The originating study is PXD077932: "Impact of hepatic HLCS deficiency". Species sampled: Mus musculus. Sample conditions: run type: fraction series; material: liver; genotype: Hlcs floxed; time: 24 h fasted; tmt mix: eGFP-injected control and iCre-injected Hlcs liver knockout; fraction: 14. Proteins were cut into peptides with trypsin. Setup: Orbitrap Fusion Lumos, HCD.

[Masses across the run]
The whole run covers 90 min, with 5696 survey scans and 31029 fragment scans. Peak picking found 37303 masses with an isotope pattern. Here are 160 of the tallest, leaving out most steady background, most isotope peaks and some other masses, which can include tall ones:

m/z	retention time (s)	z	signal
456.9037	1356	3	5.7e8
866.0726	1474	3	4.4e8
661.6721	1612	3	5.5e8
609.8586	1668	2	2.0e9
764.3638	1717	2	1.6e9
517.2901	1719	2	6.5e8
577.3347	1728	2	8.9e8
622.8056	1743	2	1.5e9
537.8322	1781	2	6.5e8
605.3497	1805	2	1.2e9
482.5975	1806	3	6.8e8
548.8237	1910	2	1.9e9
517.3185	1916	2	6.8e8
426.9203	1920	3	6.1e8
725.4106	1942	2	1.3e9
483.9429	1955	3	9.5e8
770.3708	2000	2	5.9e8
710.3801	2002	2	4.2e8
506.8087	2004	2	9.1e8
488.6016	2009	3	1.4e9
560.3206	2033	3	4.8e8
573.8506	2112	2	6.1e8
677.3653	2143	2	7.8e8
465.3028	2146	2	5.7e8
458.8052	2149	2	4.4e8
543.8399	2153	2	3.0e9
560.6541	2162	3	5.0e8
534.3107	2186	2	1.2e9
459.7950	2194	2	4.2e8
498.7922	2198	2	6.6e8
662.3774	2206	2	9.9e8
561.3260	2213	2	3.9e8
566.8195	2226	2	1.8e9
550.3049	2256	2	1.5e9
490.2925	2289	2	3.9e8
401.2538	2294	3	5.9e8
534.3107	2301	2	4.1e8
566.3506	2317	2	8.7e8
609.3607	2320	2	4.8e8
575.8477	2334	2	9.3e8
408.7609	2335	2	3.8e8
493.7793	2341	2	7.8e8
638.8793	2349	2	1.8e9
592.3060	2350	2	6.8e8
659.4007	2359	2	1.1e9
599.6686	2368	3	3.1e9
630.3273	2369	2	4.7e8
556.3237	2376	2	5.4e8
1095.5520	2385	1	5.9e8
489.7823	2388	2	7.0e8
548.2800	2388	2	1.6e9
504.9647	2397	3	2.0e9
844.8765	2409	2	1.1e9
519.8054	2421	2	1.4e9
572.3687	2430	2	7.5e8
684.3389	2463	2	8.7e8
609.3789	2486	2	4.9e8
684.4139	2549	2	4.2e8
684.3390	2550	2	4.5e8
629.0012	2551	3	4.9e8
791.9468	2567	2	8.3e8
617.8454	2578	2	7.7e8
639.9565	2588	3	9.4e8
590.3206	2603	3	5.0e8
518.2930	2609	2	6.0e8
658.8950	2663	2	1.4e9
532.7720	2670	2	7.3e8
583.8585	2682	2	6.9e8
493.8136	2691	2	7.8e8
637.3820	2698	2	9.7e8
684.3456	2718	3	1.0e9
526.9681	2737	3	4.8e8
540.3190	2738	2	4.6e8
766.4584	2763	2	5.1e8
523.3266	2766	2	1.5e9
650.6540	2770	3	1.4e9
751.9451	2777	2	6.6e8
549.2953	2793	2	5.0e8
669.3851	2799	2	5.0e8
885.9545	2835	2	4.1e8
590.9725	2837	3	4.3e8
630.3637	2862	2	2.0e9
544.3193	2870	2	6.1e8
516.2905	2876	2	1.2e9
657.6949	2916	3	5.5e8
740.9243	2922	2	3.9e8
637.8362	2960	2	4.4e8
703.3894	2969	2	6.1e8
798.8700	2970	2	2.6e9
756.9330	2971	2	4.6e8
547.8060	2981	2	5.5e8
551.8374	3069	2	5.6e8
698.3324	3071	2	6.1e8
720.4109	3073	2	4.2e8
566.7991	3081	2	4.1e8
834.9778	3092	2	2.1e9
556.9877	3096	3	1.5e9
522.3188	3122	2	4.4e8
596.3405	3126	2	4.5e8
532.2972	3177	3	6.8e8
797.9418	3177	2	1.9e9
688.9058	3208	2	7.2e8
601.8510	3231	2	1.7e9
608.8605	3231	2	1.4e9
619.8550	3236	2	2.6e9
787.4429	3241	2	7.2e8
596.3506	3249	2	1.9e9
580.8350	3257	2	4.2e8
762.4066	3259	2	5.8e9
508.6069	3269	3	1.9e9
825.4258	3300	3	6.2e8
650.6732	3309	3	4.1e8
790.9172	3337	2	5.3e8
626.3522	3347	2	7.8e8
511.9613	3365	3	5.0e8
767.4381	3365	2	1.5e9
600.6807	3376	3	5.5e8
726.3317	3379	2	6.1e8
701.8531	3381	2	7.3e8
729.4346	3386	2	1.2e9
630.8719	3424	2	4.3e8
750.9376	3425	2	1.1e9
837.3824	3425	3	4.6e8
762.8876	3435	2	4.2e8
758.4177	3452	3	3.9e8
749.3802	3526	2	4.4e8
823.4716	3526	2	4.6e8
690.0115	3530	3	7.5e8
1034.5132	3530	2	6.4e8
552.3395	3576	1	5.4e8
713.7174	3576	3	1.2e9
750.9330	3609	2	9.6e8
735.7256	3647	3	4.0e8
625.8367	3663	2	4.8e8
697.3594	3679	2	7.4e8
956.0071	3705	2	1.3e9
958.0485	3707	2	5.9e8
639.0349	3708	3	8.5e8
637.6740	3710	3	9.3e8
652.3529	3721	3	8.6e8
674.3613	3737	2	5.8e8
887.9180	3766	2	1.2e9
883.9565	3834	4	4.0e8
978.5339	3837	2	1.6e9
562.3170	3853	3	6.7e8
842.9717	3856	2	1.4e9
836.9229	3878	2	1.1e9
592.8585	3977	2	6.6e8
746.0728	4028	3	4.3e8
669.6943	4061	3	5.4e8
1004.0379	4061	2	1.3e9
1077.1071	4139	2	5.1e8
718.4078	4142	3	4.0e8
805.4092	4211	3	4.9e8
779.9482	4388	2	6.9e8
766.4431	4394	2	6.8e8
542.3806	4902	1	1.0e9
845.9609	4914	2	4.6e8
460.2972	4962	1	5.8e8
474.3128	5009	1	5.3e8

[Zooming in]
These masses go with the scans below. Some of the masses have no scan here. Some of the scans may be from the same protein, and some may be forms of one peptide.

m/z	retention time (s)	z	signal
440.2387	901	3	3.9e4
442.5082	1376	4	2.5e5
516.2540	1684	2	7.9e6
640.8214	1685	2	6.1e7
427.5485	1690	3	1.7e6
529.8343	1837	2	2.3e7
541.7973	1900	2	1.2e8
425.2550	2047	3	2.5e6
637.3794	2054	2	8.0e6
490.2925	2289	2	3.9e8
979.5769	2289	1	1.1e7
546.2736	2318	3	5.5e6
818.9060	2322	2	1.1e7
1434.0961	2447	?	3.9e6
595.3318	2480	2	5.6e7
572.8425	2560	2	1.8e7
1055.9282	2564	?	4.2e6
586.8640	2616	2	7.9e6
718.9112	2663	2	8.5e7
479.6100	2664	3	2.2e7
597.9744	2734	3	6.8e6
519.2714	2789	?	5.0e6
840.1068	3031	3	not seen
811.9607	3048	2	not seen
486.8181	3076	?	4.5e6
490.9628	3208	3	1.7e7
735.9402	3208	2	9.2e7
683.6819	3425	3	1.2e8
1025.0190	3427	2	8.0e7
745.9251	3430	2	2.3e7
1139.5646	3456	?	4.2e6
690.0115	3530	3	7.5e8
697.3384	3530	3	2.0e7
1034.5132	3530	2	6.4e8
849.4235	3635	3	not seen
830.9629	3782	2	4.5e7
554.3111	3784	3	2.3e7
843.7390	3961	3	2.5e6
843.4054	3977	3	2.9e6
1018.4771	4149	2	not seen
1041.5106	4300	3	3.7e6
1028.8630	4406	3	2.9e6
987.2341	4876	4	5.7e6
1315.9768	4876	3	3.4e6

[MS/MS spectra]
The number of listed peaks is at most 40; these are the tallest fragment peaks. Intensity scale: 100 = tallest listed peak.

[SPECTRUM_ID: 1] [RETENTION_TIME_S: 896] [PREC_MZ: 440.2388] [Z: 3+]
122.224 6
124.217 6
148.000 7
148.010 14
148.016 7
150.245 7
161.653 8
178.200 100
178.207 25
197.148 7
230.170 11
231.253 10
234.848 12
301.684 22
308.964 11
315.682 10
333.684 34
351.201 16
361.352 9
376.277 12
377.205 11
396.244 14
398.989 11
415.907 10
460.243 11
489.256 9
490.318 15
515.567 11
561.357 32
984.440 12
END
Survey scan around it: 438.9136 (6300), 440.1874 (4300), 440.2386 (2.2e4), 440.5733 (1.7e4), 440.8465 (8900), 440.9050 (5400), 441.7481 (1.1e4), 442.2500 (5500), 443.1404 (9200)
Identified fragments: y1 at 376.277; y2 at 490.318; y3 at 561.357; b1 at 377.205; b2-CH4SO at 460.243; tag ion at 230.170
Sequences that fit:
1. [+229.1629]-M[+15.9949]M[+15.9949]PHANK[+229.1629] (90%)
Source protein: Apolipoprotein A-IV (Apoa4, P06728)

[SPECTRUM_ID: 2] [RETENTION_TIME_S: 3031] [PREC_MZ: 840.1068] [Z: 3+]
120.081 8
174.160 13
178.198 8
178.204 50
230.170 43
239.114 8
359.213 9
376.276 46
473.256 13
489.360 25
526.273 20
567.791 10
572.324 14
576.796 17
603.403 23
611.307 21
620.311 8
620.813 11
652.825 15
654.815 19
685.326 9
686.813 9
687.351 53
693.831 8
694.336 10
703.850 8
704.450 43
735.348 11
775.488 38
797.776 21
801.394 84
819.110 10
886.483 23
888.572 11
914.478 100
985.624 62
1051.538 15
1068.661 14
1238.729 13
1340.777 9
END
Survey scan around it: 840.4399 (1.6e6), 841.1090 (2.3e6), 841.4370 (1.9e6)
Identified fragments: y1 at 376.276; y2 at 489.360; y3 at 603.403; y4 at 704.450; y5 at 775.488; y6 at 888.572; y7 at 985.624; b1 at 359.213; b2 at 473.256; b3 at 572.324; b4 at 687.351; b5 at 801.394; b6 at 914.478; b7 at 1051.538; b7(2+) at 526.273; b8(2+) at 576.796; b9(2+) at 620.311; b10(2+) at 693.831; y8-CH4SO at 1068.661; b8-H2O(2+) at 567.791; b9-H2O(2+) at 611.307; a6 at 886.483; HT internal at 239.114; tag ion at 230.170; b9(2+) M+1 at 620.813; b10(2+) M+1 at 694.336
Sequences that fit:
1. [+229.1629]-ENVDNLHTSM[+15.9949]M[+15.9949]PLATNLK[+229.1629] (99%)
Source protein: Apolipoprotein A-IV (Apoa4, P06728)

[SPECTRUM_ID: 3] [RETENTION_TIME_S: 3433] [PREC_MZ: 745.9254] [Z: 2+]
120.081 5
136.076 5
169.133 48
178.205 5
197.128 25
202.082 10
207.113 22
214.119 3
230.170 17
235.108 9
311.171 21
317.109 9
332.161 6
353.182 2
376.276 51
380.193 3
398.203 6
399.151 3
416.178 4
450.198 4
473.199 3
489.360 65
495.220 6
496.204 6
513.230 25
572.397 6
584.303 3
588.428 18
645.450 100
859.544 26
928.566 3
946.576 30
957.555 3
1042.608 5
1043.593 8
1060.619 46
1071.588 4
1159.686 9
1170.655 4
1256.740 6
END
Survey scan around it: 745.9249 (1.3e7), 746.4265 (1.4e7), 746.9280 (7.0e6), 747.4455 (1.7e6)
Identified fragments: y1 at 376.276; y2 at 489.360; y3 at 588.428; y4 at 645.450; y6 at 859.544; y7 at 946.576; y8 at 1060.619; y9 at 1159.686; y10 at 1256.740; b2 at 235.108; b3 at 332.161; y7-H2O at 928.566; y8-H2O at 1042.608; y8-NH3 at 1043.593; a2 at 207.113; PV-CO internal at 169.133; PV internal at 197.128; NS internal at 202.082; VN internal at 214.119; PVN internal at 311.171; NSD internal at 317.109; PVNS internal at 398.203; VNSD internal at 416.178; PVNSD internal at 513.230; imm F at 120.081; tag ion at 230.170
Sequences that fit:
1. SFPVNSDVGVLK[+229.1629] (99%)
Source protein: Coatomer subunit delta (Arcn1, Q5XJY5)

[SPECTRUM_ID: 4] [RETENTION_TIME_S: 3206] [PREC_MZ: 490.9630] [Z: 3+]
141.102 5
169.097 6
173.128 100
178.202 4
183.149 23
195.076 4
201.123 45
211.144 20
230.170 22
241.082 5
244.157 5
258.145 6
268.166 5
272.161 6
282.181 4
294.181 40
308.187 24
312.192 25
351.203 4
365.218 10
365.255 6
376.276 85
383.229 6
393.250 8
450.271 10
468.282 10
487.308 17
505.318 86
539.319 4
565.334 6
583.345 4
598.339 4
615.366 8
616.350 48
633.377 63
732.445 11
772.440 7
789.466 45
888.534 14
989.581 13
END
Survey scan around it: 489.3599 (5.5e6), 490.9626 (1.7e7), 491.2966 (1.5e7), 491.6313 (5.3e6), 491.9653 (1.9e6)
Identified fragments: y1 at 376.276; y2 at 505.318; y3 at 633.377; y4 at 732.445; y5 at 789.466; y6 at 888.534; y7 at 989.581; b2 at 201.123; b3 at 272.161; b6 at 583.345; y2-H2O at 487.308; y2-H2O(2+) at 244.157; y3-H2O at 615.366; y3-NH3 at 616.350; y3-H2O(2+) at 308.187; y5-NH3 at 772.440; b4-H2O at 351.203; b6-H2O at 565.334; a2 at 173.128; AP-CO internal at 141.102; AP internal at 169.097; PL-CO internal at 183.149; PL internal at 211.144; TVG internal at 258.145; LAP internal at 282.181; PLT-H2O internal at 294.181; PLT internal at 312.192; APLT internal at 383.229; PLTVG internal at 468.282; tag ion at 230.170
Sequences that fit:
1. SLAPLTVGVQEK[+229.1629] (99%)
Source protein: Apolipoprotein A-IV (Apoa4, P06728)

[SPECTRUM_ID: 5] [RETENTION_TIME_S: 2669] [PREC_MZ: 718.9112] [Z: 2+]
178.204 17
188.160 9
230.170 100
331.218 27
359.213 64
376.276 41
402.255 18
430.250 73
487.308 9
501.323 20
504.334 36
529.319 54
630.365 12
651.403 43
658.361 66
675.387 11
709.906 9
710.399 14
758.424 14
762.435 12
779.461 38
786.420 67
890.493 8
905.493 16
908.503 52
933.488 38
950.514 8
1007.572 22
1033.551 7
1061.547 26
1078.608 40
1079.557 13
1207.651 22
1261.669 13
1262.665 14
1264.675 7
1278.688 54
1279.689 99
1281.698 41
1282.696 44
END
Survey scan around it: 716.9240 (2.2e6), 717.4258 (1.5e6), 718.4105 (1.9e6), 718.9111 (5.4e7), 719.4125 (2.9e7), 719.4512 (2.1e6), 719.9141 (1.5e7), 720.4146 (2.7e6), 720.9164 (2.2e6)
Identified fragments: y1 at 376.276; y2 at 504.334; y3 at 651.403; y4 at 779.461; y5 at 908.503; y6 at 1007.572; y7 at 1078.608; b1 at 359.213; b2 at 430.250; b3 at 529.319; b4 at 658.361; b5 at 786.420; b6 at 933.488; b7 at 1061.547; y2-NH3 at 487.308; y4-NH3 at 762.435; y5-H2O at 890.493; a1 at 331.218; a2 at 402.255; a3 at 501.323; a4 at 630.365; a5 at 758.424; a6 at 905.493; a7 at 1033.551; precursor-H2O(2+) at 709.906; precursor-NH3(2+) at 710.399; tag ion at 230.170
Sequences that fit:
1. [+229.1629]-EAVEQFQK[+229.1629] (99%)
Source protein: Apolipoprotein A-IV (Apoa4, P06728)

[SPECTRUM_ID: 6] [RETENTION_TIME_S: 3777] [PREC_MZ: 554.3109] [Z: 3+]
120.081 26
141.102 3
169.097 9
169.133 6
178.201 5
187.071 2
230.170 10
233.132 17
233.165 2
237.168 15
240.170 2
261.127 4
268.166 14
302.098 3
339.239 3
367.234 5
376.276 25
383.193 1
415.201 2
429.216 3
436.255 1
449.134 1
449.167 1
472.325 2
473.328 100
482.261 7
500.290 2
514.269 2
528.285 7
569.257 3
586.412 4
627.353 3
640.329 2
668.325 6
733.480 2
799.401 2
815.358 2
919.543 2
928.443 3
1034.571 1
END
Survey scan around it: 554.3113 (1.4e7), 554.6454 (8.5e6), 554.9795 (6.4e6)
Identified fragments: y1 at 376.276; y2 at 473.328; y2(2+) at 237.168; y3 at 586.412; y4 at 733.480; y6 at 919.543; y7 at 1034.571; b2 at 261.127; b4 at 429.216; b5 at 528.285; b6 at 627.353; b8 at 799.401; b9 at 928.443; a2 at 233.132; a5 at 500.290; PA-CO internal at 141.102; PA internal at 169.097; GE internal at 187.071; PAV internal at 268.166; DGE internal at 302.098; PAVV internal at 367.234; DGEF internal at 449.167; PAVVD internal at 482.261; imm F at 120.081; tag ion at 230.170
Sequences that fit:
1. M[+15.9949]IPAVVDGEFLPK[+229.1629] (99%)
Source protein: Pyrethroid hydrolase Ces2a (Ces2a, Q8QZR3)

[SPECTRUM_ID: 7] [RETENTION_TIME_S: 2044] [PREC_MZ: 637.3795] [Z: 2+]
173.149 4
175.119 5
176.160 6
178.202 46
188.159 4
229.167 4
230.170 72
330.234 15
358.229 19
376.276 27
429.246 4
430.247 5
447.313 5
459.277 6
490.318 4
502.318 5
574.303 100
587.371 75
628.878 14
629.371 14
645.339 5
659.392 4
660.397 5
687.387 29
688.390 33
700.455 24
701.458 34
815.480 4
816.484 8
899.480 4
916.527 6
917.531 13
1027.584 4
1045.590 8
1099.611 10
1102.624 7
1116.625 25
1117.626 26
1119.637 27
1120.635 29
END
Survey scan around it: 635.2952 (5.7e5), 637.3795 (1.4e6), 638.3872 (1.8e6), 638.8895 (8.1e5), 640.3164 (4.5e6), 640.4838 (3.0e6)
Identified fragments: y1 at 376.276; y2 at 490.318; y3 at 587.371; y4 at 700.455; y5 at 815.480; y6 at 916.527; b1 at 358.229; b2 at 459.277; b3 at 574.303; b4 at 687.387; a1 at 330.234; a4 at 659.392; tag ion at 230.170
Sequences that fit:
1. [+229.1629]-QTDIPNK[+229.1629] (99%)
Source protein: E3 ubiquitin-protein ligase NEDD4 (Nedd4, P46935)

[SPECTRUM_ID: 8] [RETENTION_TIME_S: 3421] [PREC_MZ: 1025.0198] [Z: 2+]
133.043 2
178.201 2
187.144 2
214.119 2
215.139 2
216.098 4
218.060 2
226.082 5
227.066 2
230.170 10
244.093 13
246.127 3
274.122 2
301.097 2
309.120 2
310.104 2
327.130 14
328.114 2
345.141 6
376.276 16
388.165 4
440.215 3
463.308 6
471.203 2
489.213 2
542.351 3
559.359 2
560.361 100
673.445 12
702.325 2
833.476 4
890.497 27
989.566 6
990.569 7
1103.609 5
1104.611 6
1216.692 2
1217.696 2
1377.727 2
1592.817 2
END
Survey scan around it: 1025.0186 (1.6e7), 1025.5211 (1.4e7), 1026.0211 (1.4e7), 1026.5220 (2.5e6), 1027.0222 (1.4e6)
Identified fragments: y1 at 376.276; y2 at 463.308; y3 at 560.361; y4 at 673.445; y5 at 833.476; y6 at 890.497; y7 at 989.566; y8 at 1103.609; y9 at 1216.692; b2 at 244.093; b3 at 345.141; y3-H2O at 542.351; b2-H2O at 226.082; b2-NH3 at 227.066; b3-H2O at 327.130; b3-NH3 at 328.114; b4-H2O at 440.215; a2 at 216.098; TL-CO internal at 187.144; NV internal at 214.119; TL internal at 215.139; GC[+57.0215] internal at 218.060; C[+57.0215]L-CO internal at 246.127; C[+57.0215]L internal at 274.122; C[+57.0215]LN internal at 388.165; TC[+57.0215]LN internal at 489.213; imm C(cam) at 133.043; tag ion at 230.170; y7 M+1 at 990.569; y8 M+1 at 1104.611; y9 M+1 at 1217.696
Sequences that fit:
1. NETLGGTC[+57.0215]LNVGC[+57.0215]IPSK[+229.1629] (99%)
Source protein: Dihydrolipoyl dehydrogenase, mitochondrial (Dld, O08749)

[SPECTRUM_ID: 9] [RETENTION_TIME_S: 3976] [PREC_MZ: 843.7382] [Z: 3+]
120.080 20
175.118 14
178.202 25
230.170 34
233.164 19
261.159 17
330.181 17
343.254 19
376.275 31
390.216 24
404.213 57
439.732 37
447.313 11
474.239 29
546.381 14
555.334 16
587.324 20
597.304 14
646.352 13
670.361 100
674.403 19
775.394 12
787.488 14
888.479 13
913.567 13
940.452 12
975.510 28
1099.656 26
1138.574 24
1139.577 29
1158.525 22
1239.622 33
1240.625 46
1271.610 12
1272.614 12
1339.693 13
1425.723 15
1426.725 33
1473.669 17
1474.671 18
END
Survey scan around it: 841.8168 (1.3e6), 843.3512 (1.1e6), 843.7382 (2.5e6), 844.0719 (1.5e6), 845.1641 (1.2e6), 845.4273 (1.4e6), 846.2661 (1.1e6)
Identified fragments: y1 at 175.118; b1 at 343.254; b3 at 555.334; b4 at 670.361; b5(2+) at 404.213; b6(2+) at 439.732; b9(2+) at 597.304; y9-CH4SO at 1158.525; y10-CH4SO at 1271.610; y12-CH4SO at 1473.669; tag ion at 230.170; y10-CH4SO M+1 at 1272.614; y12-CH4SO M+1 at 1474.671
Sequences that fit:
1. [+229.1629]-IPDDHAISDLSM[+15.9949]YNYIEMR via the M+1 peak (60%)
2. [+229.1629]-IPDDHAISDLSMYNYIEM[+15.9949]R via the M+1 peak (25%)
Source protein: Kynurenine 3-monooxygenase (Kmo, Q91WN4)

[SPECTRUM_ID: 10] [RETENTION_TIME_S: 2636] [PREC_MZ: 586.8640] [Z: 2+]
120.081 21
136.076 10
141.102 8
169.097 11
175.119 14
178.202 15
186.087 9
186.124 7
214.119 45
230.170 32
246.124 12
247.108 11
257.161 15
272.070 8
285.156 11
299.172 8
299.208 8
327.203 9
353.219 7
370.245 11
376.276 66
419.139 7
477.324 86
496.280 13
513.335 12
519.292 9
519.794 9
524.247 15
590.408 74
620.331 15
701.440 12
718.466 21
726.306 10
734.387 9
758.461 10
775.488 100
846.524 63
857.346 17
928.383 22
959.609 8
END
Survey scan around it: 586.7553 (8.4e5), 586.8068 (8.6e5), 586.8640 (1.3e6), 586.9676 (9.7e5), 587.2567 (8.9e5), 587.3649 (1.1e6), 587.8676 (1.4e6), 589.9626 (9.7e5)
Identified fragments: y1 at 376.276; y2 at 477.324; y3 at 590.408; y4 at 718.466; y5 at 775.488; y6 at 846.524; y7 at 959.609; b3 at 214.119; b4 at 327.203; y4-NH3 at 701.440; y5-NH3 at 758.461; a3 at 186.124; a4 at 299.208; GQ internal at 186.087; GQL internal at 299.172; tag ion at 230.170
Sequences that fit:
1. GGVLAGQLTK[+229.1629] (99%)
Source protein: Lysophosphatidic acid phosphatase type 6 (Acp6, Q8BP40)

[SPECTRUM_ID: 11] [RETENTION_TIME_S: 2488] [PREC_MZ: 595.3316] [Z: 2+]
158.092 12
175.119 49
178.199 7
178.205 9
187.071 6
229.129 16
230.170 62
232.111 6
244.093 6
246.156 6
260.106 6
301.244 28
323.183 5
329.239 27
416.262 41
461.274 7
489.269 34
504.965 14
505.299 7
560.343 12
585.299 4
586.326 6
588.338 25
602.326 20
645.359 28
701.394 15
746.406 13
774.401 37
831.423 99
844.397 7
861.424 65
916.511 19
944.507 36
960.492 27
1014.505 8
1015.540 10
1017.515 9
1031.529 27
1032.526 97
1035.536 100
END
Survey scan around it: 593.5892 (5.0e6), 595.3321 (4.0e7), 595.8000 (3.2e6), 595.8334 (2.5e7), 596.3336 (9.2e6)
Identified fragments: y1 at 175.119; y2 at 246.156; y4 at 416.262; y6 at 602.326; y7 at 701.394; y8 at 861.424; b1 at 329.239; b2 at 489.269; b3 at 588.338; b4 at 645.359; b5 at 774.401; b6 at 831.423; b7 at 944.507; b8 at 1015.540; y1-NH3 at 158.092; y2-NH3 at 229.129; y6-NH3 at 585.299; y8-NH3 at 844.397; a1 at 301.244; a2 at 461.274; a3 at 560.343; a5 at 746.406; a7 at 916.511; precursor-H2O(2+) at 586.326; GE internal at 187.071; C[+57.0215]V-CO internal at 232.111; GEG internal at 244.093; C[+57.0215]V internal at 260.106; tag ion at 230.170
Sequences that fit:
1. [+229.1629]-VC[+57.0215]VGEGLAR (99%)
Source protein: Cytochrome P450 2E1 (Cyp2e1, Q05421)

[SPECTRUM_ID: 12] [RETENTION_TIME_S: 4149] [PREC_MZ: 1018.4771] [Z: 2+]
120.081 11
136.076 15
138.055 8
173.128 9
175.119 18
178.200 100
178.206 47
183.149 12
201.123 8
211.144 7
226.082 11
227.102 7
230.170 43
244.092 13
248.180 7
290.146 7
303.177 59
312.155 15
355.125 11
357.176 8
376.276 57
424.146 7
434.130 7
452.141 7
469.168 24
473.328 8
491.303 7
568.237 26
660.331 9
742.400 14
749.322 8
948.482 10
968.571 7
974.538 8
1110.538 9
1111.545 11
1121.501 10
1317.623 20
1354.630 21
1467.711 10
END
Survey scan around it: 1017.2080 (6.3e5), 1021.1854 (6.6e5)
Identified fragments: no assignments
Sequences that fit: unassigned

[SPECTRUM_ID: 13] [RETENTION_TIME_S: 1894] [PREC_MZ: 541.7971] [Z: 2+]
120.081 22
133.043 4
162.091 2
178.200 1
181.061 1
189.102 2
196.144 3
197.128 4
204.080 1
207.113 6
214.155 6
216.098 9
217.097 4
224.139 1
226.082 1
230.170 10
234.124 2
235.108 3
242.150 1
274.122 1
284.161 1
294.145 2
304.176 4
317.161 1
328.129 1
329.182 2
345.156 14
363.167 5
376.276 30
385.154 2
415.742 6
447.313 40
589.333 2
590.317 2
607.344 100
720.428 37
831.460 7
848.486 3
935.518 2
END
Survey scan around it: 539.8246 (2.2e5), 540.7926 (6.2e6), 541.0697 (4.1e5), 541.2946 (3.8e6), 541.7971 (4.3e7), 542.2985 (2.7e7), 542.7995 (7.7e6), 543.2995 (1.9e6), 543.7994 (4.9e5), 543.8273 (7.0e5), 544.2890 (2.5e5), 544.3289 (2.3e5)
Identified fragments: y1 at 376.276; y2 at 447.313; y3 at 607.344; y4 at 720.428; y5 at 848.486; y6 at 935.518; b2 at 235.108; b3 at 363.167; y3-H2O at 589.333; y3-NH3 at 590.317; y5-NH3 at 831.460; b2-H2O at 217.097; b3-H2O at 345.156; a2 at 207.113; QI-CO internal at 214.155; SQ internal at 216.098; QI internal at 242.150; IC[+57.0215] internal at 274.122; SQI internal at 329.182; imm F at 120.081; imm C(cam) at 133.043; tag ion at 230.170
Sequences that fit:
1. FSQIC[+57.0215]AK[+229.1629] (99%)
Source protein: ATP synthase F(1) complex subunit epsilon, mitochondrial (Atp5f1e, P56382)

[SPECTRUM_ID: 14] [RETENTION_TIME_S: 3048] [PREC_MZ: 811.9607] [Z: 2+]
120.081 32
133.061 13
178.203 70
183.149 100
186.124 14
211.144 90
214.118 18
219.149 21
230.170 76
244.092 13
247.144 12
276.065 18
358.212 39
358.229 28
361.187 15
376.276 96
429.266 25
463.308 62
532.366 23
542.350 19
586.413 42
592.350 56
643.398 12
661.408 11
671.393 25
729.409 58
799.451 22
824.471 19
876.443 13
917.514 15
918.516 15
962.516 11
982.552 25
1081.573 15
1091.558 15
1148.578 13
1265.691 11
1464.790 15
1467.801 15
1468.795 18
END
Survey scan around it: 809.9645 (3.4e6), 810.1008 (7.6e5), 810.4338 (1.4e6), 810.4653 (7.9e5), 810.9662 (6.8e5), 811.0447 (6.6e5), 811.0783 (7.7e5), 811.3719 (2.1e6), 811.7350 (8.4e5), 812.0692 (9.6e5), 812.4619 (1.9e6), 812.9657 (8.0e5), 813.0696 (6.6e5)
Identified fragments: y1 at 376.276; y3 at 532.366; y4 at 661.408; y5 at 824.471; y7 at 1081.573; y9 at 1265.691; b1 at 358.229; b2 at 429.266; b3 at 542.350; b4 at 671.393; b5 at 799.451; b6 at 962.516; b7 at 1091.558; b8 at 1148.578; y4-H2O at 643.398; tag ion at 230.170
Sequences that fit:
1. [+229.1629]-QALEQYEGVK[+229.1629] (99%)
Source protein: Switch-associated protein 70 (Swap70, Q6A028)

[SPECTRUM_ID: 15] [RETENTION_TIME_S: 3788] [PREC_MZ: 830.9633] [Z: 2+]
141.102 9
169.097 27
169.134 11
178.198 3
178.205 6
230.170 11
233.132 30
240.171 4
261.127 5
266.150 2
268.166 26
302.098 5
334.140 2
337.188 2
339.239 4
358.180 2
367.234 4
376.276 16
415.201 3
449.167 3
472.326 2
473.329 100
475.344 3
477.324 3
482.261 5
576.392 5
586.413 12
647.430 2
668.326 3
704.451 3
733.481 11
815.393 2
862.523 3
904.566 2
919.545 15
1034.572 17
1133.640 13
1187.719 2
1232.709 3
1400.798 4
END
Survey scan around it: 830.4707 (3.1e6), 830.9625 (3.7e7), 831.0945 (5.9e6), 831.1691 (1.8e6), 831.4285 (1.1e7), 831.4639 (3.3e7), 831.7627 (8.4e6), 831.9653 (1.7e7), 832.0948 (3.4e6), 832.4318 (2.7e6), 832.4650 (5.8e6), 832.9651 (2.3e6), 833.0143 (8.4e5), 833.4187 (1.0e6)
The same neutral mass as scan 6, at another charge and at about the same time. Recurring here: that scan's b2, y1, y2, y3, y4, y6 and y7.
Identified fragments: y1 at 376.276; y2 at 473.329; y3 at 586.413; y4 at 733.481; y5 at 862.523; y6 at 919.545; y7 at 1034.572; y8 at 1133.640; y9 at 1232.709; y11 at 1400.798; b2 at 261.127; b3 at 358.180; a2 at 233.132; PA-CO internal at 141.102; PA internal at 169.097; PAV internal at 268.166; DGE internal at 302.098; GEF internal at 334.140; PAVV internal at 367.234; DGEF internal at 449.167; PAVVD internal at 482.261; tag ion at 230.170
Sequences that fit:
1. M[+15.9949]IPAVVDGEFLPK[+229.1629] (99%)
Source protein: Pyrethroid hydrolase Ces2a (Ces2a, Q8QZR3)

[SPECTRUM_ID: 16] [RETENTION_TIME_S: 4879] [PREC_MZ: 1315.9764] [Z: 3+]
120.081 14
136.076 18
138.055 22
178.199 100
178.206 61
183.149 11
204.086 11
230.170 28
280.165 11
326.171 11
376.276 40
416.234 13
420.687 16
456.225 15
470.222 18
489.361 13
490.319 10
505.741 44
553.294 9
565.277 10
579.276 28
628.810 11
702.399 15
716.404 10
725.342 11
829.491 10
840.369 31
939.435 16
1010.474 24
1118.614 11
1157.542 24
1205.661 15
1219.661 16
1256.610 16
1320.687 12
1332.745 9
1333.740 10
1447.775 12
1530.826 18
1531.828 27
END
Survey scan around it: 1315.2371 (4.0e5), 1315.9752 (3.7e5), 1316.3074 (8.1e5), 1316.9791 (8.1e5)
Identified fragments: y1 at 376.276; y2 at 489.361; y7 at 1118.614; y8 at 1219.661; y9 at 1332.745; y10 at 1447.775; b2 at 416.234; b3 at 553.294; b5 at 725.342; b6 at 840.369; b6(2+) at 420.687; b7 at 939.435; b7(2+) at 470.222; b8 at 1010.474; b8(2+) at 505.741; b9 at 1157.542; b9(2+) at 579.276; b10 at 1256.610; b10(2+) at 628.810; imm F at 120.081; imm Y at 136.076; tag ion at 230.170; y9 M+1 at 1333.740
Sequences that fit:
1. [+229.1629]-ADHGDDVAFVFGSYLWDM[+15.9949]NLDLTEEEELLK[+229.1629] (90%)
Source protein: Pyrethroid hydrolase Ces2a (Ces2a, Q8QZR3)

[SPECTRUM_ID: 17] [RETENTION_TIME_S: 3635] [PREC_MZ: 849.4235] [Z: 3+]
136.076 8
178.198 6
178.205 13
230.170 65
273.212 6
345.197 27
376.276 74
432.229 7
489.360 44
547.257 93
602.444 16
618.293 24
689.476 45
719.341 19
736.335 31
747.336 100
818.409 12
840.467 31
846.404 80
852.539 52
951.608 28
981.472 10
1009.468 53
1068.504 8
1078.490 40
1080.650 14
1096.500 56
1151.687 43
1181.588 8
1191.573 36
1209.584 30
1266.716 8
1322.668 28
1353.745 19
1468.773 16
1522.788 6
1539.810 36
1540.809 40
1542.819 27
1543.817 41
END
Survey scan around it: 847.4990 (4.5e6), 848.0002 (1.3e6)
Identified fragments: tag ion at 230.170
Sequences that fit:
1. [+229.1629]-TVANLSGC[+57.0215]EATDSEALIHC[+57.0215]LR (60%)
2. [+229.1629]-ESGSDGSTAESQPAEK[+229.1629]QHSR (5%)
Source protein: Pyrethroid hydrolase Ces2a (Ces2a, Q8QZR3), if the peptide is right
Probable second peptide in the scan: [+229.1629]-DSDAEVYSIIK[+229.1629] (2+, m/z 849.47): y1 at 376.276; b2 at 432.229; y2 at 489.360; b3 at 547.257; y3 at 602.444; b4 at 618.293; y4 at 689.476; b5 at 747.336; b6 at 846.404; y5 at 852.539; y6 at 951.608; b7 at 1009.468; y7 at 1080.650; b8 at 1096.500; y8 at 1151.687; b9 at 1209.584; y9 at 1266.716; b10 at 1322.668; y10 at 1353.745

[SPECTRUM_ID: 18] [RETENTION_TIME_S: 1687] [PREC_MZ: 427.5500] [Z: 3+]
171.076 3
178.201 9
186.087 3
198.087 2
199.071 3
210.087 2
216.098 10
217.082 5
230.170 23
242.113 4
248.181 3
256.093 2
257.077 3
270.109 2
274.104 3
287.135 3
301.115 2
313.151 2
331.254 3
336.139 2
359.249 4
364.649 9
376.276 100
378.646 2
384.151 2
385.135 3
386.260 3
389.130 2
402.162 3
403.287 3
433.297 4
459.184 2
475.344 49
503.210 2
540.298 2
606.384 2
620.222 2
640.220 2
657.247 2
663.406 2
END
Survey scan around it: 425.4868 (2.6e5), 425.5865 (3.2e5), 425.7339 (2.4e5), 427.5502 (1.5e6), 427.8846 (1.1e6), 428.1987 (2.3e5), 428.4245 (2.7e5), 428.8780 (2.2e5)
Identified fragments: y1 at 376.276; y2 at 475.344; y3 at 606.384; y4 at 663.406; b2 at 216.098; b3 at 287.135; b4 at 402.162; b5 at 503.210; y1-NH3 at 359.249; b2-H2O at 198.087; b2-NH3 at 199.071; b3-NH3 at 270.109; b4-H2O at 384.151; b4-NH3 at 385.135; b7-H2O at 657.247; NA internal at 186.087; DT internal at 217.082; TDG-H2O internal at 256.093; TDG internal at 274.104; NAD internal at 301.115; DTDG internal at 389.130; tag ion at 230.170
Sequences that fit:
1. TNADTDGMVK[+229.1629] (99%)
Source protein: Dihydrolipoyl dehydrogenase, mitochondrial (Dld, O08749)

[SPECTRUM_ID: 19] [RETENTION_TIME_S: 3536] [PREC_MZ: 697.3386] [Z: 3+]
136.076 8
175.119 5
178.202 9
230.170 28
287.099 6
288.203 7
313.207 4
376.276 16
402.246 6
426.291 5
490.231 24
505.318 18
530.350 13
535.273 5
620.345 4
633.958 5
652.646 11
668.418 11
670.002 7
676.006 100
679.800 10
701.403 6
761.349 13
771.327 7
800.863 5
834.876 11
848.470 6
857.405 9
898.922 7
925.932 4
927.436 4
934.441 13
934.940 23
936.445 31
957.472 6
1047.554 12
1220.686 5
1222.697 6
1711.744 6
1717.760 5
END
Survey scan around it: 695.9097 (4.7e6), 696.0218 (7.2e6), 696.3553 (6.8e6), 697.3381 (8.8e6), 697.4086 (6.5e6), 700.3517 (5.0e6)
Identified fragments: y1 at 376.276; y2 at 505.318; y3 at 620.345; y6 at 957.472; y9(2+) at 679.800; y11(2+) at 800.863; y12(2+) at 857.405; b2-CH4SO at 426.291; b4-CH4SO at 668.418; precursor-CH4SO(3+) at 676.006; imm Y at 136.076; tag ion at 230.170
Sequences that fit:
1. [+229.1629]-M[+15.9949]LLEYTDSSYDEK[+229.1629] with a sodium ion in place of a proton (+21.982 Da) (unlocalised) (90%)
Source protein: Glutathione S-transferase Mu 1 (Gstm1, P10649)

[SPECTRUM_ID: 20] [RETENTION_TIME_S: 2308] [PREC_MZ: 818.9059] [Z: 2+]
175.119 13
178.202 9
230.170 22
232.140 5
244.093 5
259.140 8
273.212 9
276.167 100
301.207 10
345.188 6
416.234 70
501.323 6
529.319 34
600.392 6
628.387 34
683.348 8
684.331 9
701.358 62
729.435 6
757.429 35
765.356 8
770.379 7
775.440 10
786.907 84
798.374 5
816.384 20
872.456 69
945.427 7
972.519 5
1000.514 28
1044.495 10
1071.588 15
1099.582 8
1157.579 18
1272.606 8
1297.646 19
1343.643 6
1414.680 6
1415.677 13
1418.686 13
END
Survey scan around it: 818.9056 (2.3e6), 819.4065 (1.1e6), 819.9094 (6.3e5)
Identified fragments: y1 at 175.119; y2 at 276.167; y6 at 765.356; b1 at 301.207; b2 at 416.234; b3 at 529.319; b4 at 628.387; b5 at 757.429; b6 at 872.456; b7 at 1000.514; b8 at 1099.582; y2-NH3 at 259.140; y6-CH4SO at 701.358; y7-CH4SO at 816.384; y8-CH4SO at 945.427; y9-CH4SO at 1044.495; y10-CH4SO at 1157.579; y11-CH4SO at 1272.606; b10-CH4SO at 1297.646; b10-H2O at 1343.643; a1 at 273.212; a3 at 501.323; a4 at 600.392; a5 at 729.435; a7 at 972.519; a8 at 1071.588; precursor-CH4SO(2+) at 786.907; N[+0.9840]Q internal at 244.093; tag ion at 230.170
Sequences that fit:
1. [+229.1629]-ADIVEN[+0.9840]QVM[+15.9949]DTR (99%)
Source protein: Glutathione S-transferase Mu 1 (Gstm1, P10649)

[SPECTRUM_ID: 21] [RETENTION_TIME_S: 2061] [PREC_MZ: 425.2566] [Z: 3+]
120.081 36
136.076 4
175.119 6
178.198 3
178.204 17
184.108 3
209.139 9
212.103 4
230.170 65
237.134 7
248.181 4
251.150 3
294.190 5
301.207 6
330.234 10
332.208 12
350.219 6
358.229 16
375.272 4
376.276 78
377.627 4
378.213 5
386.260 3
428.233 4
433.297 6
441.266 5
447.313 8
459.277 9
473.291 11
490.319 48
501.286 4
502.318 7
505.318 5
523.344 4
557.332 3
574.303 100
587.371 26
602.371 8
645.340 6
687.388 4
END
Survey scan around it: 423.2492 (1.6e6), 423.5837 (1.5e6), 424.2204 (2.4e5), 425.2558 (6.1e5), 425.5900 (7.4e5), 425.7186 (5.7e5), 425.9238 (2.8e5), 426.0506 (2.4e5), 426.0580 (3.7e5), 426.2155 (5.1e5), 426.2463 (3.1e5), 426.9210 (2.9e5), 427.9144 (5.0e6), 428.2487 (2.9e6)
The same neutral mass as scan 7, at another charge and at about the same time. Recurring here: that scan's b1, b2, b3, b4, y1, y2 and y3.
Identified fragments: y1 at 376.276; y2 at 490.319; y3 at 587.371; y3(2+) at 294.190; b1 at 358.229; b2 at 459.277; b3 at 574.303; b4 at 687.388; y2-NH3 at 473.291; b2-H2O at 441.266; a1 at 330.234; PN-CO internal at 184.108; PN internal at 212.103; tag ion at 230.170
Sequences that fit:
1. [+229.1629]-QTDIPNK[+229.1629] (99%)
Source protein: E3 ubiquitin-protein ligase NEDD4 (Nedd4, P46935)

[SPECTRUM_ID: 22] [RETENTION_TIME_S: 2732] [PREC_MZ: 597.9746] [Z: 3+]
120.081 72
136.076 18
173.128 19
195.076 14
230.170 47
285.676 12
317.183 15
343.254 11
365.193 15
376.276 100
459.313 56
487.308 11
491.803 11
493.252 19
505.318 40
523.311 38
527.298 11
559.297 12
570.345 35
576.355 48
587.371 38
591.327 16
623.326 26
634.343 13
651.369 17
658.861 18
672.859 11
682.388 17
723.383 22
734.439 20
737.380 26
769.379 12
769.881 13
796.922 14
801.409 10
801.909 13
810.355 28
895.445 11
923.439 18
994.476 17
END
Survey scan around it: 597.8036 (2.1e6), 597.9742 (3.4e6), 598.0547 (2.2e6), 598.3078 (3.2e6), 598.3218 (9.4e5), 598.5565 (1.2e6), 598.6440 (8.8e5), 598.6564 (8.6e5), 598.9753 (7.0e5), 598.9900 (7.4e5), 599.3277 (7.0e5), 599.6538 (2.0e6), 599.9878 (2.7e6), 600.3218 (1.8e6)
Identified fragments: y1 at 376.276; y2 at 523.311; y3 at 651.369; b3 at 365.193; b4 at 493.252; b7 at 810.355; b8 at 923.439; b9 at 994.476; y2-CH4SO at 459.313; y3-CH4SO at 587.371; y3-NH3 at 634.343; y4-CH4SO at 734.439; a8 at 895.445; imm F at 120.081; tag ion at 230.170
Sequences that fit:
1. LNHQMEGLAFQM[+15.9949]K[+229.1629] (99%)
Source protein: Apolipoprotein A-IV (Apoa4, P06728)

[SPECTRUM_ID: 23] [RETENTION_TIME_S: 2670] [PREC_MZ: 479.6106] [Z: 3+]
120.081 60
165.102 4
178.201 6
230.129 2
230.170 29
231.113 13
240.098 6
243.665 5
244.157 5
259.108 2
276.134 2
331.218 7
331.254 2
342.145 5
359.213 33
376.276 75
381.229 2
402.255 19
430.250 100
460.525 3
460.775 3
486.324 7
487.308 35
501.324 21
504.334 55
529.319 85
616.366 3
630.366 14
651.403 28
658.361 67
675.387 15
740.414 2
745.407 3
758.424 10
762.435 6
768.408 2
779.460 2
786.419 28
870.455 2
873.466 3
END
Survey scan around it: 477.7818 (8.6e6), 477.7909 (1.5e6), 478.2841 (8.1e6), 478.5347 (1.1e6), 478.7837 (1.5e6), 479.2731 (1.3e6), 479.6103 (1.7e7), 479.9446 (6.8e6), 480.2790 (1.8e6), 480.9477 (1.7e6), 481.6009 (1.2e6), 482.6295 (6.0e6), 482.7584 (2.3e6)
Same neutral mass as scan 5, in a different charge state and at about the same time. The peaks in common include that scan's b2, b3, b4, b5, y1, y2, y3 and y4.
Identified fragments: y1 at 376.276; y2 at 504.334; y3 at 651.403; y4 at 779.460; b1 at 359.213; b2 at 430.250; b3 at 529.319; b4 at 658.361; b5 at 786.419; y2-H2O at 486.324; y2-NH3 at 487.308; y2-NH3(2+) at 244.157; y4-NH3 at 762.435; b5-H2O at 768.408; a1 at 331.218; a2 at 402.255; a3 at 501.324; a4 at 630.366; a5 at 758.424; QF internal at 276.134; imm F at 120.081; tag ion at 230.170
Sequences that fit:
1. [+229.1629]-EAVEQFQK[+229.1629] (99%)
Source protein: Apolipoprotein A-IV (Apoa4, P06728)

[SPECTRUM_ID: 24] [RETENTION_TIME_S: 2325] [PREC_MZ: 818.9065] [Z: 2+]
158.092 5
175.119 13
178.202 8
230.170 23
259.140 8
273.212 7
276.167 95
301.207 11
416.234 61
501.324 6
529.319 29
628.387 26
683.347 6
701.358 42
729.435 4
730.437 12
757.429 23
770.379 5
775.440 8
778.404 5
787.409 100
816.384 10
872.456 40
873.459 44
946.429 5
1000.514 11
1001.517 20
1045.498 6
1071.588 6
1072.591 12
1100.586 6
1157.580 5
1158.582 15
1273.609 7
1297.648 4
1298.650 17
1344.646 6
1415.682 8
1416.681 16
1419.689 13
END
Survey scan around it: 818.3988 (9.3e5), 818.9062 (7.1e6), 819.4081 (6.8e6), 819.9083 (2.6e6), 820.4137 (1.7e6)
Same precursor as scan 20 and at about the same time. Shared peaks include that scan's b2, b3, b4, b5, b6, b7, y1 and y2.
Identified fragments: y1 at 175.119; y2 at 276.167; b1 at 301.207; b2 at 416.234; b3 at 529.319; b4 at 628.387; b5 at 757.429; b6 at 872.456; b7 at 1000.514; y1-NH3 at 158.092; y2-NH3 at 259.140; y6-CH4SO at 701.358; y7-CH4SO at 816.384; y10-CH4SO at 1157.580; b10-CH4SO at 1297.648; a1 at 273.212; a3 at 501.324; a5 at 729.435; tag ion at 230.170; b6 M+1 at 873.459
Sequences that fit:
1. [+229.1629]-ADIVEN[+0.9840]QVM[+15.9949]DTR (99%)
Source protein: Glutathione S-transferase Mu 1 (Gstm1, P10649)

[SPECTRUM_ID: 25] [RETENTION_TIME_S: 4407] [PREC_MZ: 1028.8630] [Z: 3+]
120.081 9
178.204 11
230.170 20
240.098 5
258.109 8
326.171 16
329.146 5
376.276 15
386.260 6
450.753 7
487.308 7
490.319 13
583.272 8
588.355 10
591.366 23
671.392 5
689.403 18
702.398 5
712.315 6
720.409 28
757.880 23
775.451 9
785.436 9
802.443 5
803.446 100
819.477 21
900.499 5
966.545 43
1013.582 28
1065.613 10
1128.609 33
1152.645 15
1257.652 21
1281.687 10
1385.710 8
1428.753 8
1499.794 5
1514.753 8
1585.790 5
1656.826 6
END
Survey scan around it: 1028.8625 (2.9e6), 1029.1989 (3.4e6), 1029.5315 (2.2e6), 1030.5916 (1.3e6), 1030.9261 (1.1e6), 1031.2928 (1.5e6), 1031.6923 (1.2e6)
Identified fragments: y1 at 376.276; y2 at 490.319; y3 at 591.366; y4 at 720.409; y5 at 819.477; y6 at 966.545; y7 at 1065.613; y8 at 1152.645; y9 at 1281.687; y10 at 1428.753; y11 at 1499.794; b2 at 386.260; b3 at 487.308; b4 at 588.355; b5 at 689.403; b6 at 803.446; b7 at 900.499; b8 at 1013.582; b9 at 1128.609; b10 at 1257.652; b11 at 1385.710; b12 at 1514.753; b13 at 1585.790; b14 at 1656.826; y4-H2O at 702.398; y5-NH3 at 802.443; b5-H2O at 671.392; b6-H2O at 785.436; a6 at 775.451; EQ-H2O internal at 240.098; EQ internal at 258.109; PLD internal at 326.171; QEA internal at 329.146; PLDEQ internal at 583.272; PLDEQE internal at 712.315; imm F at 120.081; tag ion at 230.170
Sequences that fit:
1. [+229.1629]-GVTTTNPLDEQEAAFESVFVETNK[+229.1629] (99%)
Source protein: Peroxisomal membrane protein PEX13 (Pex13, Q9D0K1)

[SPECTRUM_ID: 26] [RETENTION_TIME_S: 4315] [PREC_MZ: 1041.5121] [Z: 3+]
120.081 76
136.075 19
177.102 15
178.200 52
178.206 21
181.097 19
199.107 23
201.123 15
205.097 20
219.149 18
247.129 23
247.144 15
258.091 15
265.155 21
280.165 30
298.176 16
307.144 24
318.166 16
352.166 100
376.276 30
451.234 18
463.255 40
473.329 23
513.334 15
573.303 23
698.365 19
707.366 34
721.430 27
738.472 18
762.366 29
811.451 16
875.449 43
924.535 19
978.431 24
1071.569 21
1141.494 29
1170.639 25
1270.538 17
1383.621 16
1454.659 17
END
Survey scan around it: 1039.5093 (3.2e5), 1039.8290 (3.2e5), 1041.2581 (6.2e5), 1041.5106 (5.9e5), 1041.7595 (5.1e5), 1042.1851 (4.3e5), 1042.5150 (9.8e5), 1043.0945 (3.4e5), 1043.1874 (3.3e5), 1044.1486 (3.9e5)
Identified fragments: y9 at 978.431; y10 at 1141.494; y11 at 1270.538; y12 at 1383.621; y13 at 1454.659; b6 at 738.472; b8 at 924.535; b9 at 1071.569; b10 at 1170.639; imm Y at 136.075
Sequences that fit:
1. [+229.1629]-ILGPGAGEM[+15.9949]VNEAALALEYGASC[+57.0215]EDIAR (90%)
Source protein: Dihydrolipoyl dehydrogenase, mitochondrial (Dld, O08749)

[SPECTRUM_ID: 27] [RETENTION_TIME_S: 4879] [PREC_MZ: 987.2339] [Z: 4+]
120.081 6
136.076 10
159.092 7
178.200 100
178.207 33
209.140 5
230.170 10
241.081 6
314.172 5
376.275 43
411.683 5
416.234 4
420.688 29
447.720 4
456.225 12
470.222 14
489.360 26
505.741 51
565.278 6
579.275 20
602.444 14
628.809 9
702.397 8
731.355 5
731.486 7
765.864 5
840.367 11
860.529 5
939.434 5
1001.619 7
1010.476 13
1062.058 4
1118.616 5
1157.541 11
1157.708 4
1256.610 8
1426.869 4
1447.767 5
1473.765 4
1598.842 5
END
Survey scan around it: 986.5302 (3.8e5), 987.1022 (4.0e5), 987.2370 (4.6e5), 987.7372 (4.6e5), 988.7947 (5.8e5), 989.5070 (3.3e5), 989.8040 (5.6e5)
The same neutral mass as scan 16, in a different charge state and at about the same time. Shared peaks include scan 16's b9, b9(2+), b10, b10(2+), y1, y2, y7 and y10.
Identified fragments: y1 at 376.275; y2 at 489.360; y3 at 602.444; y4 at 731.486; y5 at 860.529; y7 at 1118.616; y10 at 1447.767; b2 at 416.234; b6 at 840.367; b6(2+) at 420.688; b7 at 939.434; b7(2+) at 470.222; b8 at 1010.476; b8(2+) at 505.741; b9 at 1157.541; b9(2+) at 579.275; b10 at 1256.610; b10(2+) at 628.809; b6-H2O(2+) at 411.683; imm F at 120.081; imm Y at 136.076; imm W at 159.092; tag ion at 230.170
Sequences that fit:
1. [+229.1629]-ADHGDDVAFVFGSYLWDM[+15.9949]NLDLTEEEELLK[+229.1629] (90%)
Source protein: Pyrethroid hydrolase Ces2a (Ces2a, Q8QZR3)

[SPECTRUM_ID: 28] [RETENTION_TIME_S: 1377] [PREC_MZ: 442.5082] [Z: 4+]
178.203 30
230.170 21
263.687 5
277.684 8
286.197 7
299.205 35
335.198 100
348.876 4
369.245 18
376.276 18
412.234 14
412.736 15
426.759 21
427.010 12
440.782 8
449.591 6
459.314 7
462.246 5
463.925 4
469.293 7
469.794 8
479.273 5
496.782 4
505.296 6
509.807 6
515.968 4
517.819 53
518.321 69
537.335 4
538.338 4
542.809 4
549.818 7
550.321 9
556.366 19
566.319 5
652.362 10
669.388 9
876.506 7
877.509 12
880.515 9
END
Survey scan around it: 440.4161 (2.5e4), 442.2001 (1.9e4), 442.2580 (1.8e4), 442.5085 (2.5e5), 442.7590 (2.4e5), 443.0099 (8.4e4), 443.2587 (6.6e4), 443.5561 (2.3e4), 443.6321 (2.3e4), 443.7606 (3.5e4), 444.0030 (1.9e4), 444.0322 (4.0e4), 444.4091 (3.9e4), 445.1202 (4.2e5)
Identified fragments: y1 at 376.276; y8(2+) at 549.818; b3(2+) at 277.684; b4 at 669.388; b4(2+) at 335.198; b6(2+) at 412.234; y2-CH4SO at 459.314; y3-CH4SO at 556.366; y8-CH4SO(2+) at 517.819; b3-NH3 at 537.335; b4-NH3 at 652.362; PGPAR internal at 479.273; tag ion at 230.170; b6(2+) M+1 at 412.736; y8(2+) M+1 at 550.321
Sequences that fit:
1. [+229.1629]-RPADPGPARPM[+15.9949]K[+229.1629] (90%)
Source protein: Prolyl 3-hydroxylase OGFOD1 (Ogfod1, Q3U0K8)

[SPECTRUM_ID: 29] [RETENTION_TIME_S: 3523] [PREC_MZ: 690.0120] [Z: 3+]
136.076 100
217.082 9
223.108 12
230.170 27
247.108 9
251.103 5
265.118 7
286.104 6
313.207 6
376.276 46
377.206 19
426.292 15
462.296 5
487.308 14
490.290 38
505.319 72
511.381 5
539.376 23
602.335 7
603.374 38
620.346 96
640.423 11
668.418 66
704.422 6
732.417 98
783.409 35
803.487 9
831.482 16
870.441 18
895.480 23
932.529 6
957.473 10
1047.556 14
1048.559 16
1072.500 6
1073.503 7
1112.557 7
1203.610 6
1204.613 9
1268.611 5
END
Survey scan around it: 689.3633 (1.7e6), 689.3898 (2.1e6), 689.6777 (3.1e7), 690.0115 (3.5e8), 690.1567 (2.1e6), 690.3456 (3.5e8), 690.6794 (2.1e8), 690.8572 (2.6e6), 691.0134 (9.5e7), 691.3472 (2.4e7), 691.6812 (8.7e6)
Against scan 19, the neutral mass is about 21.98 Da lighter. Recurring here: that scan's y1, y2, y3 and y6.
Identified fragments: y1 at 376.276; y2 at 505.319; y3 at 620.346; y4 at 783.409; y5 at 870.441; y6 at 957.473; y7 at 1072.500; b1 at 377.206; b2 at 490.290; b3 at 603.374; b4 at 732.417; b5 at 895.480; y2-H2O at 487.308; y3-H2O at 602.335; b2-CH4SO at 426.292; b3-CH4SO at 539.376; b4-CH4SO at 668.418; b5-CH4SO at 831.482; b6-CH4SO at 932.529; b7-CH4SO at 1047.556; a2 at 462.296; a4 at 704.422; TD internal at 217.082; SY-CO internal at 223.108; YT-H2O internal at 247.108; SY internal at 251.103; YT internal at 265.118; imm Y at 136.076; tag ion at 230.170; b7-CH4SO M+1 at 1048.559; y7 M+1 at 1073.503
Sequences that fit:
1. [+229.1629]-M[+15.9949]LLEYTDSSYDEK[+229.1629] (99%)
Source protein: Glutathione S-transferase Mu 1 (Gstm1, P10649)

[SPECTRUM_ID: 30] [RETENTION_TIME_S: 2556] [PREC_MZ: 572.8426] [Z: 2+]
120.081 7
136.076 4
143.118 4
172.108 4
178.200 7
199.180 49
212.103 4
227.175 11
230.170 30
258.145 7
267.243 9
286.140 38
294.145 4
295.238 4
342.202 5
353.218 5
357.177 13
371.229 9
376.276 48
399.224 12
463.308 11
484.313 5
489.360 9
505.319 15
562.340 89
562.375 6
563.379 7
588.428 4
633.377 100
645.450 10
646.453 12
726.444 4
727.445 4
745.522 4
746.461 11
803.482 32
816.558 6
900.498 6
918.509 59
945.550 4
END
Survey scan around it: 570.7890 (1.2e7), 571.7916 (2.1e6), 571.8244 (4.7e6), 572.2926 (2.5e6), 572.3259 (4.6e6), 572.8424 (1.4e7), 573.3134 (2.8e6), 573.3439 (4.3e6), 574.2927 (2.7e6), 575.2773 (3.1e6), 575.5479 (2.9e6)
Identified fragments: y1 at 376.276; y2 at 505.319; y3 at 562.340; y4 at 633.377; y5 at 746.461; y6 at 803.482; y7 at 918.509; b2 at 227.175; b3 at 342.202; b4 at 399.224; y7-H2O at 900.498; a2 at 199.180; a4 at 371.229; IDG internal at 286.140; DGLA internal at 357.177; tag ion at 230.170
Sequences that fit:
1. IIDGLAGEK[+229.1629] (99%)
Source protein: von Willebrand factor A domain-containing protein 8 (Vwa8, Q8CC88)

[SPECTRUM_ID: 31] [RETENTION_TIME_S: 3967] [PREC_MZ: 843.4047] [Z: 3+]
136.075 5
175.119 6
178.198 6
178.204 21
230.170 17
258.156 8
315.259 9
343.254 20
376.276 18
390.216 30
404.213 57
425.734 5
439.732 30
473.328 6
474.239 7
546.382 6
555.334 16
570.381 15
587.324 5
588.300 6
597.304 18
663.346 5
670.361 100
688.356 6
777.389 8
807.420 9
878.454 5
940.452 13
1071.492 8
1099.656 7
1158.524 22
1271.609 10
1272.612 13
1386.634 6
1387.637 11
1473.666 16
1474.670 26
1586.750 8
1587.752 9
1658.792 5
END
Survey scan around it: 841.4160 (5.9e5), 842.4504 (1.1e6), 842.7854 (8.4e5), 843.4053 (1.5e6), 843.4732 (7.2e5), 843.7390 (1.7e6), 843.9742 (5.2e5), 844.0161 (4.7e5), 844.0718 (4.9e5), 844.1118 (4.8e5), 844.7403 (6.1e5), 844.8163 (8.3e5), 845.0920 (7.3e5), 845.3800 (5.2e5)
Identified fragments: y1 at 175.119; b1 at 343.254; b3 at 555.334; b4 at 670.361; b5 at 807.420; b5(2+) at 404.213; b6 at 878.454; b6(2+) at 439.732; b9(2+) at 597.304; y8-CH4SO at 1071.492; y9-CH4SO at 1158.524; y10-CH4SO at 1271.609; y11-CH4SO at 1386.634; y12-CH4SO at 1473.666; y13-CH4SO at 1586.750; b9-H2O(2+) at 588.300; b11-H2O(2+) at 688.356; a1 at 315.259; imm Y at 136.075; tag ion at 230.170; y10-CH4SO M+1 at 1272.612; y12-CH4SO M+1 at 1474.670; y13-CH4SO M+1 at 1587.752
Sequences that fit:
1. [+229.1629]-IPDDHAISDLSM[+15.9949]YNYIEMR (55%)
2. [+229.1629]-IPDDHAISDLSMYNYIEM[+15.9949]R (35%)
Source protein: Kynurenine 3-monooxygenase (Kmo, Q91WN4)

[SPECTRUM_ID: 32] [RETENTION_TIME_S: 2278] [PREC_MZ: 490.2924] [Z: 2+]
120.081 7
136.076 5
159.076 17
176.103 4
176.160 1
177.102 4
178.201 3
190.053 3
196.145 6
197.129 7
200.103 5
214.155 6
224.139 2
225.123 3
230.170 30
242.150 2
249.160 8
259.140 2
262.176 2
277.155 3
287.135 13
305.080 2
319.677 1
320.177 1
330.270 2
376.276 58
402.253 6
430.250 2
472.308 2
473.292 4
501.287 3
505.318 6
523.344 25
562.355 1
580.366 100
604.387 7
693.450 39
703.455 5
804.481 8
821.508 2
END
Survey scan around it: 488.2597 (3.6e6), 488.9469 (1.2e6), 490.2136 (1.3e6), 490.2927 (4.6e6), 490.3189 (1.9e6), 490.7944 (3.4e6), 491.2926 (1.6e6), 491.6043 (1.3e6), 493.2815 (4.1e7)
Identified fragments: y1 at 376.276; y2 at 523.344; y3 at 580.366; y4 at 693.450; y5 at 821.508; b2 at 159.076; b3 at 287.135; y3-H2O at 562.355; y5-NH3 at 804.481; a3 at 259.140; AQ internal at 200.103; QL-CO internal at 214.155; QL internal at 242.150; imm F at 120.081; tag ion at 230.170
Sequences that fit:
1. SAQLGFK[+229.1629] (99%)
Source protein: Dihydrolipoyl dehydrogenase, mitochondrial (Dld, O08749)

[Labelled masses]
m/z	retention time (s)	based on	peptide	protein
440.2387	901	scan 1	[+229.1629]-M[+15.9949]M[+15.9949]PHANK[+229.1629]	Apoa4
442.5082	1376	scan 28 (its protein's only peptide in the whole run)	[+229.1629]-RPADPGPARPM[+15.9949]K[+229.1629]	Ogfod1 (rests on one peptide)
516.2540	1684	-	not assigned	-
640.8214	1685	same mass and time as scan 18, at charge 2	TNADTDGMVK[+229.1629]	Dld
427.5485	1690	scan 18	TNADTDGMVK[+229.1629]	Dld
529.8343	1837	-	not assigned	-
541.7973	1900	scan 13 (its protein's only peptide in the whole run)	FSQIC[+57.0215]AK[+229.1629]	Atp5f1e (rests on one peptide)
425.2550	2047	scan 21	[+229.1629]-QTDIPNK[+229.1629]	Nedd4
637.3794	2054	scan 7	[+229.1629]-QTDIPNK[+229.1629]	Nedd4
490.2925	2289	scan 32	SAQLGFK[+229.1629]	Dld
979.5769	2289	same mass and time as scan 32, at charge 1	SAQLGFK[+229.1629]	Dld
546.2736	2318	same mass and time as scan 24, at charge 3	[+229.1629]-ADIVEN[+0.9840]QVM[+15.9949]DTR	Gstm1
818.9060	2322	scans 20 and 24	[+229.1629]-ADIVEN[+0.9840]QVM[+15.9949]DTR	Gstm1
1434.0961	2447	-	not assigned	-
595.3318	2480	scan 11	[+229.1629]-VC[+57.0215]VGEGLAR	Cyp2e1
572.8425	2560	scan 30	IIDGLAGEK[+229.1629]	Vwa8
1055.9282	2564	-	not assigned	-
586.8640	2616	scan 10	GGVLAGQLTK[+229.1629]	Acp6
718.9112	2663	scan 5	[+229.1629]-EAVEQFQK[+229.1629]	Apoa4
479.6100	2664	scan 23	[+229.1629]-EAVEQFQK[+229.1629]	Apoa4
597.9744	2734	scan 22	LNHQMEGLAFQM[+15.9949]K[+229.1629]	Apoa4
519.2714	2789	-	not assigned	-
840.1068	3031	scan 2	[+229.1629]-ENVDNLHTSM[+15.9949]M[+15.9949]PLATNLK[+229.1629]	Apoa4
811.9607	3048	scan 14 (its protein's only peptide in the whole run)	[+229.1629]-QALEQYEGVK[+229.1629]	Swap70 (rests on one peptide)
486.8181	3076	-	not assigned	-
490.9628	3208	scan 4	SLAPLTVGVQEK[+229.1629]	Apoa4
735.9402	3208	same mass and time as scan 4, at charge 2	SLAPLTVGVQEK[+229.1629]	Apoa4
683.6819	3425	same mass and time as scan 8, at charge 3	NETLGGTC[+57.0215]LNVGC[+57.0215]IPSK[+229.1629]	Dld
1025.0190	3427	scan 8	NETLGGTC[+57.0215]LNVGC[+57.0215]IPSK[+229.1629]	Dld
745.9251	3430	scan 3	SFPVNSDVGVLK[+229.1629]	Arcn1
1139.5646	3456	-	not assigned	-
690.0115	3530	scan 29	[+229.1629]-M[+15.9949]LLEYTDSSYDEK[+229.1629]	Gstm1
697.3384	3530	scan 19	[+229.1629]-M[+15.9949]LLEYTDSSYDEK[+229.1629] with a sodium ion in place of a proton (+21.982 Da); the site is not settled	Gstm1
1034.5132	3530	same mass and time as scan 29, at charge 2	[+229.1629]-M[+15.9949]LLEYTDSSYDEK[+229.1629]	Gstm1
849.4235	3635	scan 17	[+229.1629]-TVANLSGC[+57.0215]EATDSEALIHC[+57.0215]LR (uncertain)	Ces2a, if the peptide is right
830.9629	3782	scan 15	M[+15.9949]IPAVVDGEFLPK[+229.1629]	Ces2a
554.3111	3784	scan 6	M[+15.9949]IPAVVDGEFLPK[+229.1629]	Ces2a
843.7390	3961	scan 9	[+229.1629]-IPDDHAISDLSM[+15.9949]YNYIEMR via the M+1 peak (site uncertain)	Kmo
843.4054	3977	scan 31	[+229.1629]-IPDDHAISDLSM[+15.9949]YNYIEMR (site uncertain)	Kmo
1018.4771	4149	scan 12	not assigned	-
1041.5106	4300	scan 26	[+229.1629]-ILGPGAGEM[+15.9949]VNEAALALEYGASC[+57.0215]EDIAR	Dld
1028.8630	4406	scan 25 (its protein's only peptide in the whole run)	[+229.1629]-GVTTTNPLDEQEAAFESVFVETNK[+229.1629]	Pex13 (rests on one peptide)
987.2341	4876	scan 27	[+229.1629]-ADHGDDVAFVFGSYLWDM[+15.9949]NLDLTEEEELLK[+229.1629]	Ces2a
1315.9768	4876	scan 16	[+229.1629]-ADHGDDVAFVFGSYLWDM[+15.9949]NLDLTEEEELLK[+229.1629]	Ces2a

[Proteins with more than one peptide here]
- Scans 1, 2, 4, 5, 22 and 23: 5 peptides of Apolipoprotein A-IV (Apoa4, P06728). These scans cover residues 44-51, 113-119, 170-187 and 222-246 of its 395 residues.
- Scans 6, 15, 16 and 27: 2 peptides of Pyrethroid hydrolase Ces2a (Ces2a, Q8QZR3). These scans cover residues 308-320 and 454-483 of its 558 residues. Scan 17 may belong here too.
- Scans 8, 18, 26 and 32: 4 peptides of Dihydrolipoyl dehydrogenase, mitochondrial (Dld, O08749). These scans cover residues 60-66, 73-89, 431-440 and 455-482 of its 509 residues.
- Scans 19, 20, 24 and 29: 2 peptides of Glutathione S-transferase Mu 1 (Gstm1, P10649). These scans cover residues 19-31 and 97-108 of its 218 residues.